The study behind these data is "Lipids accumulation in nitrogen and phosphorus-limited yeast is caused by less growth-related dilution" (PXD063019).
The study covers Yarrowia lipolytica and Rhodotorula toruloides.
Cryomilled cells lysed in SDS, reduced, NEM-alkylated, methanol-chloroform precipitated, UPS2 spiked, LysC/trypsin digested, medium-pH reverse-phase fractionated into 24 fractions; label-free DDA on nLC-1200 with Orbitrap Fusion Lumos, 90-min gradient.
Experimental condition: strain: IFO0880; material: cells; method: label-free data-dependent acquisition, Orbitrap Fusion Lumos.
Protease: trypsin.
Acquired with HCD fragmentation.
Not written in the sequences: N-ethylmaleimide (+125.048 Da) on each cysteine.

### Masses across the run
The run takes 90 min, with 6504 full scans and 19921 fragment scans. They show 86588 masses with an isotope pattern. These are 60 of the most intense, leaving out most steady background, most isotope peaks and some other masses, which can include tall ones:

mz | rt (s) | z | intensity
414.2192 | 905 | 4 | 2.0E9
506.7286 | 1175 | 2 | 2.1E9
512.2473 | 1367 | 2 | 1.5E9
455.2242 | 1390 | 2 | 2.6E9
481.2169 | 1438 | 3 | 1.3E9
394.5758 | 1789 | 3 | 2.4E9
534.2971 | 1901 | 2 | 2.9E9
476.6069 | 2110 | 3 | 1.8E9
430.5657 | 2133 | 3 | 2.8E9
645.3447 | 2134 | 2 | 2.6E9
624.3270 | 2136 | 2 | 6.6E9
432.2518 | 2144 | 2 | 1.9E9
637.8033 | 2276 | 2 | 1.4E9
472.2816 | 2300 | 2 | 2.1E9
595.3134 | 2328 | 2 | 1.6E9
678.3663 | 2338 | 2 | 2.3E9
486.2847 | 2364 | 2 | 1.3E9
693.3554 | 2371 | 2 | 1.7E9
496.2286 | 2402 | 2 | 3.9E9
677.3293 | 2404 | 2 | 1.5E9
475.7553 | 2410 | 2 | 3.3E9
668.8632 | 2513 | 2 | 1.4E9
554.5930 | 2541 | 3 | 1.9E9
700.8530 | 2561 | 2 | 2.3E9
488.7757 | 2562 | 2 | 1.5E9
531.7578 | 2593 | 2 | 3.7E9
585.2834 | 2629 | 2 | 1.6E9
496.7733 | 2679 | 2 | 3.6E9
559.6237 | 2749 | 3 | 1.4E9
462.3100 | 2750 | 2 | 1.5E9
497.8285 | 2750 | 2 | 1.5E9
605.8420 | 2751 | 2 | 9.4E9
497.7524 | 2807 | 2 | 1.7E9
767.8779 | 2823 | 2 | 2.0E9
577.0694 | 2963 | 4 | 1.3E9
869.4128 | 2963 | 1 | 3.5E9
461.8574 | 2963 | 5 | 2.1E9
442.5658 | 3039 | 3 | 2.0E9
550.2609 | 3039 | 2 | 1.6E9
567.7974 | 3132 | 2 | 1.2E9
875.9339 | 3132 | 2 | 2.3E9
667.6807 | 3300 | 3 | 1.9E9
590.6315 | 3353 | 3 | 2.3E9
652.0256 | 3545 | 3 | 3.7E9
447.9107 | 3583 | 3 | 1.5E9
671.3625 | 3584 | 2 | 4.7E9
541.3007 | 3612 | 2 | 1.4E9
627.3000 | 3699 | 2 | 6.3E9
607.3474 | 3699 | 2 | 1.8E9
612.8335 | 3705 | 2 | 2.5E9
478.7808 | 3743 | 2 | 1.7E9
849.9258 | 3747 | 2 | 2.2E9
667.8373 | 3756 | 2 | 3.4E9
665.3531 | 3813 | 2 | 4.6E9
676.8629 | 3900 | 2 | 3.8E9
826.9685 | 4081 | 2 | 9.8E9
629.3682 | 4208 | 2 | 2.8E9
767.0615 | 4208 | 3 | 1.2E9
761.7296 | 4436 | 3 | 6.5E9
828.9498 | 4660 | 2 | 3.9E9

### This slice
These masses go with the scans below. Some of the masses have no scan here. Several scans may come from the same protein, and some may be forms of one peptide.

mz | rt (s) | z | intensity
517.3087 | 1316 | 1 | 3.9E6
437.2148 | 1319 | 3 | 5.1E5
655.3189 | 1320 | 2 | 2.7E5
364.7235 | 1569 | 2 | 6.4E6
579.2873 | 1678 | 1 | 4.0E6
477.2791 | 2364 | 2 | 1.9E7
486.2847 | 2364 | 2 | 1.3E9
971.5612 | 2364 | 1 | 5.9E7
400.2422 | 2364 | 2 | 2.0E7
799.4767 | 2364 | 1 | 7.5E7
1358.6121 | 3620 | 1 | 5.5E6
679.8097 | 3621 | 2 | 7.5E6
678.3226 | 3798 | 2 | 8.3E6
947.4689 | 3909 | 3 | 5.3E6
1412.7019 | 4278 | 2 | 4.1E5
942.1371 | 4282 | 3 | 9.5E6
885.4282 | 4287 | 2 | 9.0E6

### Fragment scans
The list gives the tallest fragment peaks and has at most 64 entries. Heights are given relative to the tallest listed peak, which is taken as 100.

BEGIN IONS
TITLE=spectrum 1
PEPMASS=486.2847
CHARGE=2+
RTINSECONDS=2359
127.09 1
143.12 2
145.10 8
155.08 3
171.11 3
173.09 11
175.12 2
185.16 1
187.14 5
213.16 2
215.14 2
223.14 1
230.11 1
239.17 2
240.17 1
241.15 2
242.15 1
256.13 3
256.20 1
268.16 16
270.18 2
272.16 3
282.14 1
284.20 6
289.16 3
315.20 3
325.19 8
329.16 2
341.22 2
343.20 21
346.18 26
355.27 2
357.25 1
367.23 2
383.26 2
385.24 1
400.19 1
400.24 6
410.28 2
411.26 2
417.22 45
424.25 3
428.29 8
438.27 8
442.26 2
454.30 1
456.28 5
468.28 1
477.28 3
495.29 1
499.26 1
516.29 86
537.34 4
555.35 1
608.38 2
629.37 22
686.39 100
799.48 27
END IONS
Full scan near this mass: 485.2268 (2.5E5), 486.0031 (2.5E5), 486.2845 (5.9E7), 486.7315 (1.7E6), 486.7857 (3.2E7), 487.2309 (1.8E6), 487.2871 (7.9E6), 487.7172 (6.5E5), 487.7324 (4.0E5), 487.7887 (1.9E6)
Fragment assignments: 175.12 -> y1 | 289.16 -> y3 | 346.18 -> y4 | 417.22 -> y5 | 516.29 -> y6 | 629.37 -> y7 | 686.39 -> y8 | 799.48 -> y9 | 400.24 -> y9++ | 173.09 -> b2 | 343.20 -> b4 | 456.28 -> b5 | 555.35 -> b6 | 329.16 -> y4-NH3 | 400.19 -> y5-NH3 | 499.26 -> y6-NH3 | 155.08 -> b2-H2O | 268.16 -> b3-H2O | 325.19 -> b4-H2O | 438.27 -> b5-H2O | 537.34 -> b6-H2O | 608.38 -> b7-H2O | 145.10 -> a2 | 428.29 -> a5 | 477.28 -> parent-H2O++ | 143.12 -> int(IG-CO) | 171.11 -> int(IG) | 185.16 -> int(IV-CO) | 187.14 -> int(TI-CO) | 213.16 -> int(IV) | 215.14 -> int(TI) | 270.18 -> int(GIV) | 272.16 -> int(TIG) | 284.20 -> int(IGI) | 341.22 -> int(GIVA) | 383.26 -> int(IGIV) | 385.24 -> int(TIGI)
Potential peptides:
- ATIGIVAGGGR	very high, 99%
Source protein: 60S ribosomal protein L2 (FGENESH: predicted gene_1.22, A0A061BIG9)

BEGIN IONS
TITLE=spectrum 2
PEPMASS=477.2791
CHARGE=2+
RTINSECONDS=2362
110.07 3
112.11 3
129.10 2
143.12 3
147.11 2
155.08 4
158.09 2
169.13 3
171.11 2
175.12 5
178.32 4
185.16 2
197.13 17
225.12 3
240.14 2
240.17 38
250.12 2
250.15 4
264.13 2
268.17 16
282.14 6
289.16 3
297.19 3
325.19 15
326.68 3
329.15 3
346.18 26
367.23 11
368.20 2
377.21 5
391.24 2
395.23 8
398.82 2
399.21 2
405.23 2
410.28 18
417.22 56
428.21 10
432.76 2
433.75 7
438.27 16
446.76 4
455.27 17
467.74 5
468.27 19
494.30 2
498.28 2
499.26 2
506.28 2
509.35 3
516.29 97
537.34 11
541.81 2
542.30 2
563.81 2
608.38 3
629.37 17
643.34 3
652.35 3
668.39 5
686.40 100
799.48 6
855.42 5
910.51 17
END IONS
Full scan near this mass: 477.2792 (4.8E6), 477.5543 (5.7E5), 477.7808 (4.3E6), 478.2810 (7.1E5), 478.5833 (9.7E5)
Compared with scan 1, this peptide measures about 18.01 Da lighter. Shared peaks include scan 1's y1, y3, y4, y5, y6, y7, y8 and y9. Shifted by that mass: scan 1's b2 to 155.08, b4 to 325.19, b5 to 438.27, b6 to 537.34.
Fragment assignments: 175.12 -> y1 | 289.16 -> y3 | 346.18 -> y4 | 417.22 -> y5 | 516.29 -> y6 | 629.37 -> y7 | 686.40 -> y8 | 799.48 -> y9 | 155.08 -> b2 | 268.17 -> b3 | 325.19 -> b4 | 438.27 -> b5 | 537.34 -> b6 | 608.38 -> b7 | 158.09 -> y1-NH3 | 499.26 -> y6-NH3 | 432.76 -> y10-H2O++ | 250.15 -> b3-H2O | 240.17 -> a3 | 297.19 -> a4 | 410.28 -> a5 | 509.35 -> a6 | 468.27 -> parent-H2O++ | 143.12 -> int(IG-CO) | 169.13 -> int(T[Dehydrated]I-CO) | 171.11 -> int(IG) | 197.13 -> int(T[Dehydrated]I) | 367.23 -> int(T[Dehydrated]IGI)
Potential peptides:
- AT[Dehydrated]IGIVAGGGR	high, 90%
Source protein: 60S ribosomal protein L2 (FGENESH: predicted gene_1.22, A0A061BIG9)

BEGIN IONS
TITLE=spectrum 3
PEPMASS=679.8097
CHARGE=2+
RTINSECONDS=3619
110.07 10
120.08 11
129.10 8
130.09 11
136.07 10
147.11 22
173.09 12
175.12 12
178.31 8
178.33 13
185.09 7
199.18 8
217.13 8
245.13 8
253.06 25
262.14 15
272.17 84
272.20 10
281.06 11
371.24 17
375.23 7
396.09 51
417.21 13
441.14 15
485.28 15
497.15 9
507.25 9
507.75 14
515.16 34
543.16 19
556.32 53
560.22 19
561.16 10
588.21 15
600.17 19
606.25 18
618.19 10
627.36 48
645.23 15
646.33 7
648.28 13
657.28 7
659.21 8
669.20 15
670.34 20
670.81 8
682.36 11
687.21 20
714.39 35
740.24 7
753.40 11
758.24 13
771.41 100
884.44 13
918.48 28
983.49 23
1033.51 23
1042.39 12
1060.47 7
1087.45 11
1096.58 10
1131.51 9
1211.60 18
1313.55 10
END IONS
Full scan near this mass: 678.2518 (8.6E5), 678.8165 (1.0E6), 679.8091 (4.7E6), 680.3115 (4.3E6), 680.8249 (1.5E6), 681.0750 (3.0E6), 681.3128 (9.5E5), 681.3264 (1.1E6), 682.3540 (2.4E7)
Fragment assignments: 175.12 -> y1 | 272.17 -> y2 | 371.24 -> y3 | 485.28 -> y4 | 556.32 -> y5 | 627.36 -> y6 | 714.39 -> y7 | 771.41 -> y8 | 918.48 -> y9 | 1033.51 -> y10 | 441.14 -> b3 | 588.21 -> b4 | 645.23 -> b5 | 1087.45 -> b10 | 753.40 -> y8-H2O | 560.22 -> a4 | 670.81 -> parent-H2O++ | 120.08 -> imm. F
Potential peptides:
- CPDFGSAANVPR	very high, 99%
Source protein: Uncharacterized protein (AAT19DRAFT_12727, A0A2T0ACH6)

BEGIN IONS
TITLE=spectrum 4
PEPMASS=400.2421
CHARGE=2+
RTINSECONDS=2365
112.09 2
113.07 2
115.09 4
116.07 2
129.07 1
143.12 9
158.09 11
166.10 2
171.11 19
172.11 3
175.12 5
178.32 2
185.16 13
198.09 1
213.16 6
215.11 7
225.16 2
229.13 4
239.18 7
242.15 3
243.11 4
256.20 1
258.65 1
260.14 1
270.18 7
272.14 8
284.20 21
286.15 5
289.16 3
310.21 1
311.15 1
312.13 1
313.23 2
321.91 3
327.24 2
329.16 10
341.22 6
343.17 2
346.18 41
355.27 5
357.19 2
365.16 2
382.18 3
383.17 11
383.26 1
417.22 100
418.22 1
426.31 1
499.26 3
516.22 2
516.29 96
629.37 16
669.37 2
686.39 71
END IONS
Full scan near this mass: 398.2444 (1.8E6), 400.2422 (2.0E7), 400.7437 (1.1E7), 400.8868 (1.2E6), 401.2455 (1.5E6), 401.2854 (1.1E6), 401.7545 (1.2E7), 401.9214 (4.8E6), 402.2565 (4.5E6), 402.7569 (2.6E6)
Against scan 1, this peptide measures about 172.09 Da lighter. The two peak together, so the shorter may have broken off the longer in the ion source. Shared peaks include that scan's y1, y3, y4, y5, y6, y7 and y8. Moved by the same mass: scan 1's b4 to 171.11 (b2 here), b5 to 284.20 (b3 here), b6 to 383.26 (b4 here).
Fragment assignments: 175.12 -> y1 | 289.16 -> y3 | 346.18 -> y4 | 417.22 -> y5 | 516.29 -> y6 | 258.65 -> y6++ | 629.37 -> y7 | 686.39 -> y8 | 171.11 -> b2 | 284.20 -> b3 | 383.26 -> b4 | 158.09 -> y1-NH3 | 215.11 -> y2-NH3 | 272.14 -> y3-NH3 | 329.16 -> y4-NH3 | 499.26 -> y6-NH3 | 669.37 -> y8-NH3 | 143.12 -> a2 | 256.20 -> a3 | 355.27 -> a4 | 129.07 -> int(AG) | 185.16 -> int(IV-CO) | 213.16 -> int(IV) | 243.11 -> int(AGGG) | 270.18 -> int(GIV) | 341.22 -> int(GIVA) | 112.09 -> imm. R-NH3
Potential peptides:
- IGIVAGGGR	very high, 99%
Source protein: 60S ribosomal protein L2 (FGENESH: predicted gene_1.22, A0A061BIG9)

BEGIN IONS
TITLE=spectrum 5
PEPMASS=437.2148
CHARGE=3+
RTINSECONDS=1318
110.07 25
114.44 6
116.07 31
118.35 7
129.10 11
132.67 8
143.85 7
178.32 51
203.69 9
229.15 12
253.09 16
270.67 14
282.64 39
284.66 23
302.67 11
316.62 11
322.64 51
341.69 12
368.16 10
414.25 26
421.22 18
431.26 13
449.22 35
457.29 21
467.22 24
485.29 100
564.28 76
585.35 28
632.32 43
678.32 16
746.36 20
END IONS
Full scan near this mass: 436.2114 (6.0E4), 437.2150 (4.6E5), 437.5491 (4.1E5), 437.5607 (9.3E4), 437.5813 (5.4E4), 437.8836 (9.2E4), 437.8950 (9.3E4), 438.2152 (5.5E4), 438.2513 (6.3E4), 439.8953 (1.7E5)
Fragment assignments: 116.07 -> y1 | 368.16 -> y3 | 467.22 -> y4 | 564.28 -> y5 | 282.64 -> y5++ | 678.32 -> y6 | 414.25 -> b4 | 485.29 -> b5 | 632.32 -> b6 | 746.36 -> b7 | 449.22 -> y4-H2O | 457.29 -> a5 | 253.09 -> int(DH) | 110.07 -> imm. H
Potential peptides:
- TRGVAM[Oxidation]NPVDHP	very high, 99%
Source protein: 60S ribosomal protein L2 (FGENESH: predicted gene_1.22, A0A061BIG9)

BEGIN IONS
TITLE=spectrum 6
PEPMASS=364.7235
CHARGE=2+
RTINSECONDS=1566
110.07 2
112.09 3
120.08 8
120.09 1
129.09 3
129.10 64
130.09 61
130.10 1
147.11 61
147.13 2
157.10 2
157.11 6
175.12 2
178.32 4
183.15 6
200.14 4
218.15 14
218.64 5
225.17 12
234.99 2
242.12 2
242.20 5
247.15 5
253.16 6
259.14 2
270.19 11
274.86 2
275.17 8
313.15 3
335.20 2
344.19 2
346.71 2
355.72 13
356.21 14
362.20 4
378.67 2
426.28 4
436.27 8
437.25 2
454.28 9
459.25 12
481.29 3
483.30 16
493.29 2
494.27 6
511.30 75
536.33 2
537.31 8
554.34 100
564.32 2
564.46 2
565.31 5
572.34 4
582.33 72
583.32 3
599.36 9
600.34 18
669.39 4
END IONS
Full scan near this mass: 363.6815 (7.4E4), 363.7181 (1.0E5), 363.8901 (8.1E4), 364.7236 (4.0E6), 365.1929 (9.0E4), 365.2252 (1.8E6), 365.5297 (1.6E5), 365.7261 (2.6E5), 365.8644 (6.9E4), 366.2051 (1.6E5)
Fragment assignments: 147.11 -> y1 | 218.15 -> y2 | 275.17 -> y3 | 362.20 -> y4 | 459.25 -> y5 | 572.34 -> y6 | 270.19 -> b2 | 454.28 -> b4 | 511.30 -> b5 | 582.33 -> b6 | 129.10 -> y1-H2O | 130.09 -> y1-NH3 | 200.14 -> y2-H2O | 344.19 -> y4-H2O | 253.16 -> b2-NH3 | 436.27 -> b4-H2O | 437.25 -> b4-NH3 | 218.64 -> b4-H2O++ | 493.29 -> b5-H2O | 494.27 -> b5-NH3 | 247.15 -> b5-H2O++ | 564.32 -> b6-H2O | 565.31 -> b6-NH3 | 242.20 -> a2 | 426.28 -> a4 | 483.30 -> a5 | 554.34 -> a6 | 355.72 -> parent-H2O++ | 356.21 -> parent-NH3++ | 313.15 -> int(PSGA) | 112.09 -> imm. R-NH3
Potential peptides:
- RLPSGAK	very high, 99%
Source protein: 60S ribosomal protein L2 (FGENESH: predicted gene_1.22, A0A061BIG9)

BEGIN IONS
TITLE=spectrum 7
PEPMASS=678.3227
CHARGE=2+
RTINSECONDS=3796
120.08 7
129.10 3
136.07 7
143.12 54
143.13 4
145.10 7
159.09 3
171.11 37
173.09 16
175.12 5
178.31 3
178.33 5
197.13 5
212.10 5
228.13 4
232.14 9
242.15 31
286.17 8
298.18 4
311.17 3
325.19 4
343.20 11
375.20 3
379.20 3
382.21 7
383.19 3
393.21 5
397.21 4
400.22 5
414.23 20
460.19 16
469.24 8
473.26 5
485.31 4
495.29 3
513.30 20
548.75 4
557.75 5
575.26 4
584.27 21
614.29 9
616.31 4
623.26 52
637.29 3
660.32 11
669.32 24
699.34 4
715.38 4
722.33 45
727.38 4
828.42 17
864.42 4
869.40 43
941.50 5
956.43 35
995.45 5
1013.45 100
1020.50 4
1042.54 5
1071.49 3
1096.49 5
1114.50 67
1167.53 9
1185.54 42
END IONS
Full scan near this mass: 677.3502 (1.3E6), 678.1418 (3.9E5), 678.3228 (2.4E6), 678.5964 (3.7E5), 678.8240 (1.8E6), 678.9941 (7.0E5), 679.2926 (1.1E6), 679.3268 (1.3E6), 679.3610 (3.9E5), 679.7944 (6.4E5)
Fragment assignments: 175.12 -> y1 | 232.14 -> y2 | 460.19 -> y3 | 623.26 -> y4 | 722.33 -> y5 | 869.40 -> y6 | 956.43 -> y7 | 1013.45 -> y8 | 1114.50 -> y9 | 557.75 -> y9++ | 1185.54 -> y10 | 171.11 -> b2 | 242.15 -> b3 | 343.20 -> b4 | 400.22 -> b5 | 995.45 -> y8-H2O | 1096.49 -> y9-H2O | 548.75 -> y9-H2O++ | 1167.53 -> y10-H2O | 584.27 -> y10-H2O++ | 325.19 -> b4-H2O | 382.21 -> b5-H2O | 469.24 -> b6-H2O | 616.31 -> b7-H2O | 715.38 -> b8-H2O | 143.12 -> a2 | 669.32 -> parent-H2O++ | 145.10 -> int(AT-CO) | 173.09 -> int(AT) | 286.17 -> int(LAT) | 120.08 -> imm. F | 136.07 -> imm. Y
Potential peptides:
- GLATGSFVYCGR	very high, 99%
Source protein: 60S ribosomal protein L2 (FGENESH: predicted gene_1.22, A0A061BIG9)

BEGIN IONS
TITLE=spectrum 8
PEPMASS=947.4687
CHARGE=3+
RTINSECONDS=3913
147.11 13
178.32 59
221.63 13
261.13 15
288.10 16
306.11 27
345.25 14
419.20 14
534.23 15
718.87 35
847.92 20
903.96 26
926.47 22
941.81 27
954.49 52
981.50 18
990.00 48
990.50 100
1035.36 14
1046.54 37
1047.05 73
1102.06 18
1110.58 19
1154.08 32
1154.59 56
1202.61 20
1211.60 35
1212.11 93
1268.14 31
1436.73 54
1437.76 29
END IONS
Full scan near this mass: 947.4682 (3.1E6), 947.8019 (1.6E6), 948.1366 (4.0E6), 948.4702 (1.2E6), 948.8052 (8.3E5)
Fragment assignments: 147.11 -> y1 | 345.25 -> y3 | 1202.61 -> y11 | 1436.73 -> y13 | 718.87 -> y13++ | 903.96 -> y16++ | 954.49 -> y17++ | 990.00 -> y18++ | 1046.54 -> y19++ | 1110.58 -> y20++ | 1154.08 -> y21++ | 1211.60 -> y22++ | 1268.14 -> y23++ | 306.11 -> b3 | 419.20 -> b4 | 534.23 -> b5 | 981.50 -> y18-NH3++ | 1102.06 -> y20-NH3++ | 288.10 -> b3-H2O | 941.81 -> parent-NH3+++ | 261.13 -> int(M[Oxidation]L) | 990.50 -> y18++ isotope | 1154.59 -> y21++ isotope | 1212.11 -> y22++ isotope
Potential peptides:
- ASM[Oxidation]LDSQLATLQEPHETDEVNVAVVK	high, 90%
Source protein: gluconokinase (RHTO0S_04e00210g, A0A061AUM4)

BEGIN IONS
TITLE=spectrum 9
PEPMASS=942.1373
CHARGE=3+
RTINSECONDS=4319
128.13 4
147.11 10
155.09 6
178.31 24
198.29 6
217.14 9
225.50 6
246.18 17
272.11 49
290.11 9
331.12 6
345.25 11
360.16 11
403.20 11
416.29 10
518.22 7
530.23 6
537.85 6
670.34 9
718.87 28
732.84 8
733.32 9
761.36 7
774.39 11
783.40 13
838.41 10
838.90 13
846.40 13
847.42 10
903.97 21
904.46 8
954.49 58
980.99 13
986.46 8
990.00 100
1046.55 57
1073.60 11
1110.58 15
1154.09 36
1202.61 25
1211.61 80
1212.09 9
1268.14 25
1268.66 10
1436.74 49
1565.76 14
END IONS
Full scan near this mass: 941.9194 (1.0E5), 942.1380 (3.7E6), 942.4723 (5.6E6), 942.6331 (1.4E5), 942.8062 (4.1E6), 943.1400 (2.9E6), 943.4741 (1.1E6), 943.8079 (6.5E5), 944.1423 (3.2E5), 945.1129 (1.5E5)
Relative to scan 8, this peptide measures about 15.99 Da lighter. The peaks in common include that scan's y16++, y17++, y18++, y19++, y20++, y21++, y22++ and y23++. Shifted by that mass: scan 8's b3 to 290.11, b4 to 403.20, b5 to 518.22.
Fragment assignments: 147.11 -> y1 | 246.18 -> y2 | 345.25 -> y3 | 416.29 -> y4 | 1073.60 -> y10 | 1202.61 -> y11 | 670.34 -> y12++ | 1436.74 -> y13 | 718.87 -> y13++ | 1565.76 -> y14 | 783.40 -> y14++ | 847.42 -> y15++ | 903.97 -> y16++ | 954.49 -> y17++ | 990.00 -> y18++ | 1046.55 -> y19++ | 1110.58 -> y20++ | 1154.09 -> y21++ | 1211.61 -> y22++ | 1268.14 -> y23++ | 290.11 -> b3 | 403.20 -> b4 | 518.22 -> b5 | 733.32 -> b7 | 846.40 -> b8 | 774.39 -> y14-H2O++ | 838.41 -> y15-H2O++ | 838.90 -> y15-NH3++ | 980.99 -> y18-H2O++ | 272.11 -> b3-H2O | 331.12 -> int(DSQ) | 360.16 -> int(MLD)
Potential peptides:
- ASMLDSQLATLQEPHETDEVNVAVVK	very high, 99%
Source protein: gluconokinase (RHTO0S_04e00210g, A0A061AUM4)

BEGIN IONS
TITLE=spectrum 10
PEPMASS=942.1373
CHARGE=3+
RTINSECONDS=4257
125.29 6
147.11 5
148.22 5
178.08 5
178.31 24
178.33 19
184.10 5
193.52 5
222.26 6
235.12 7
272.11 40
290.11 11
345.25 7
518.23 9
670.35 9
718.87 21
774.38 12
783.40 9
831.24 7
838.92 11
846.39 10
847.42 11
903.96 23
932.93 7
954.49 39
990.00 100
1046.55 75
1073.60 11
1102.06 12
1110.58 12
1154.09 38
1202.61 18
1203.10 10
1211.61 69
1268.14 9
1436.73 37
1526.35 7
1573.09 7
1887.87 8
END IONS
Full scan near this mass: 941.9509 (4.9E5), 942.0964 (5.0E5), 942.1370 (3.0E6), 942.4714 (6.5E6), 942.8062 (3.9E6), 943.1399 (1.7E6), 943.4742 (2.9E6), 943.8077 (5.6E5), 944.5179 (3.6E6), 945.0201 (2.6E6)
Same precursor as scan 9. Shared peaks include that scan's y16++, y17++, y18++, y19++, y20++, y21++, y22++ and y23++.
Fragment assignments: 147.11 -> y1 | 345.25 -> y3 | 1202.61 -> y11 | 670.35 -> y12++ | 1436.73 -> y13 | 718.87 -> y13++ | 783.40 -> y14++ | 847.42 -> y15++ | 903.96 -> y16++ | 954.49 -> y17++ | 990.00 -> y18++ | 1046.55 -> y19++ | 1110.58 -> y20++ | 1154.09 -> y21++ | 1211.61 -> y22++ | 1268.14 -> y23++ | 290.11 -> b3 | 518.23 -> b5 | 846.39 -> b8 | 774.38 -> y14-H2O++ | 838.92 -> y15-NH3++ | 1102.06 -> y20-NH3++ | 1203.10 -> y22-NH3++ | 272.11 -> b3-H2O
Potential peptides:
- ASMLDSQLATLQEPHETDEVNVAVVK	very high, 99%
Source protein: gluconokinase (RHTO0S_04e00210g, A0A061AUM4)

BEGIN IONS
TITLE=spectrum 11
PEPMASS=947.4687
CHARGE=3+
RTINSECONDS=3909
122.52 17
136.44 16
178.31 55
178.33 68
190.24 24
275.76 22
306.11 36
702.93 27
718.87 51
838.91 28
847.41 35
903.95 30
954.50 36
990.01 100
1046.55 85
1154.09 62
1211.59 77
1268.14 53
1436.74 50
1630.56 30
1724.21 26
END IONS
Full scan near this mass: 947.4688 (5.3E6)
Same precursor as scan 8 and at about the same time. Shared peaks include scan 8's y13++, y16++, y17++, y18++, y19++, y21++, y22++ and y23++.
Fragment assignments: 1436.74 -> y13 | 718.87 -> y13++ | 847.41 -> y15++ | 903.95 -> y16++ | 954.50 -> y17++ | 990.01 -> y18++ | 1046.55 -> y19++ | 1154.09 -> y21++ | 1211.59 -> y22++ | 1268.14 -> y23++ | 306.11 -> b3 | 838.91 -> y15-NH3++
Potential peptides:
- ASM[Oxidation]LDSQLATLQEPHETDEVNVAVVK	high, 90%
Source protein: gluconokinase (RHTO0S_04e00210g, A0A061AUM4)

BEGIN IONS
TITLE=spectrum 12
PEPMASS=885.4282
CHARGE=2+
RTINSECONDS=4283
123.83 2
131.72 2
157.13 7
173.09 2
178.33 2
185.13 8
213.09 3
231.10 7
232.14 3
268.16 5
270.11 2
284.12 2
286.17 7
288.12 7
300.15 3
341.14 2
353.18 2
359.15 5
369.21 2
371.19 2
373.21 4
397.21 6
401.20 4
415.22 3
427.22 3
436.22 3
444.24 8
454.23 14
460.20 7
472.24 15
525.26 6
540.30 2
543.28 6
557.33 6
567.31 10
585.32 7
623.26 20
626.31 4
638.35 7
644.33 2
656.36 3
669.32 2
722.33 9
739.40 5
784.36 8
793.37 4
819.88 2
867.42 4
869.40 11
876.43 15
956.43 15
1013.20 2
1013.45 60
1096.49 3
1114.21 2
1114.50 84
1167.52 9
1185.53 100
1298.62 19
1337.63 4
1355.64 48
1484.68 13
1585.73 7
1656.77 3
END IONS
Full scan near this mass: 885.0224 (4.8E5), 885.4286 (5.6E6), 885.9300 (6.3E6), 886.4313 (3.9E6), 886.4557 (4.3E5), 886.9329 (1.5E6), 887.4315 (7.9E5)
Against scan 7, the neutral mass is about 414.21 Da heavier. Recurring here: that scan's y3, y4, y5, y6, y7, y8, y9 and y10. Moved by the same mass: scan 7's b2 to 585.32 (b6 here), b3 to 656.36 (b7 here).
Fragment assignments: 232.14 -> y2 | 460.20 -> y3 | 623.26 -> y4 | 722.33 -> y5 | 869.40 -> y6 | 956.43 -> y7 | 1013.45 -> y8 | 1114.50 -> y9 | 1185.53 -> y10 | 1298.62 -> y11 | 1355.64 -> y12 | 1484.68 -> y13 | 1585.73 -> y14 | 793.37 -> y14++ | 1656.77 -> y15 | 185.13 -> b2 | 286.17 -> b3 | 415.22 -> b4 | 472.24 -> b5 | 585.32 -> b6 | 656.36 -> b7 | 1096.49 -> y9-H2O | 1167.52 -> y10-H2O | 1337.63 -> y12-H2O | 669.32 -> y12-H2O++ | 784.36 -> y14-H2O++ | 819.88 -> y15-H2O++ | 268.16 -> b3-H2O | 397.21 -> b4-H2O | 454.23 -> b5-H2O | 567.31 -> b6-H2O | 638.35 -> b7-H2O | 739.40 -> b8-H2O | 157.13 -> a2 | 444.24 -> a5 | 557.33 -> a6 | 876.43 -> parent-H2O++ | 173.09 -> int(AT) | 213.09 -> int(TE-H2O) | 231.10 -> int(TE) | 270.11 -> int(TEG-H2O) | 288.12 -> int(TEG) | 300.15 -> int(EGL) | 359.15 -> int(ATEG) | 371.19 -> int(EGLA) | 401.20 -> int(TEGL)
Potential peptides:
- IATEGLATGSFVYCGR	very high, 99%
Source protein: 60S ribosomal protein L2 (FGENESH: predicted gene_1.22, A0A061BIG9)

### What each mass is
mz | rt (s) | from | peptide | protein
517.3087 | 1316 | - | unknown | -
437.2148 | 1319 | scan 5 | TRGVAM[Oxidation]NPVDHP | 60S ribosomal protein L2 (A0A061BIG9)
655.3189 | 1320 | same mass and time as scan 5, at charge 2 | TRGVAM[Oxidation]NPVDHP | 60S ribosomal protein L2 (A0A061BIG9)
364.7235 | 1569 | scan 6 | RLPSGAK | 60S ribosomal protein L2 (A0A061BIG9)
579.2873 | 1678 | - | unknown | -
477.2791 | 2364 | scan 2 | AT[Dehydrated]IGIVAGGGR | 60S ribosomal protein L2 (A0A061BIG9)
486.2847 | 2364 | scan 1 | ATIGIVAGGGR | 60S ribosomal protein L2 (A0A061BIG9)
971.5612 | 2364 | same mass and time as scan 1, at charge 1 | ATIGIVAGGGR | 60S ribosomal protein L2 (A0A061BIG9)
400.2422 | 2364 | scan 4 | IGIVAGGGR | 60S ribosomal protein L2 (A0A061BIG9)
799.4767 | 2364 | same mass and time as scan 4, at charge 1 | IGIVAGGGR | 60S ribosomal protein L2 (A0A061BIG9)
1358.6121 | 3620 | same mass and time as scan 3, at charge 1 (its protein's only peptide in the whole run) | CPDFGSAANVPR | Uncharacterized protein (A0A2T0ACH6) (rests on one peptide)
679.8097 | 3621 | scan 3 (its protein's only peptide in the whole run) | CPDFGSAANVPR | Uncharacterized protein (A0A2T0ACH6) (rests on one peptide)
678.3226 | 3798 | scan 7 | GLATGSFVYCGR | 60S ribosomal protein L2 (A0A061BIG9)
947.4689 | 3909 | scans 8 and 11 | ASM[Oxidation]LDSQLATLQEPHETDEVNVAVVK | gluconokinase (A0A061AUM4)
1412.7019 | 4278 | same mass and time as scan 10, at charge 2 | ASMLDSQLATLQEPHETDEVNVAVVK | gluconokinase (A0A061AUM4)
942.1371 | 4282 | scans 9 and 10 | ASMLDSQLATLQEPHETDEVNVAVVK | gluconokinase (A0A061AUM4)
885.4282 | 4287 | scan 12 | IATEGLATGSFVYCGR | 60S ribosomal protein L2 (A0A061BIG9)

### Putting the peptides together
- Scans 1, 2, 4, 5, 6, 7 and 12: 6 peptides of 60S ribosomal protein L2 (FGENESH: predicted gene_1.22, A0A061BIG9). These scans cover residues 76-91, 148-154, 163-173 and 198-209 of its 254 residues.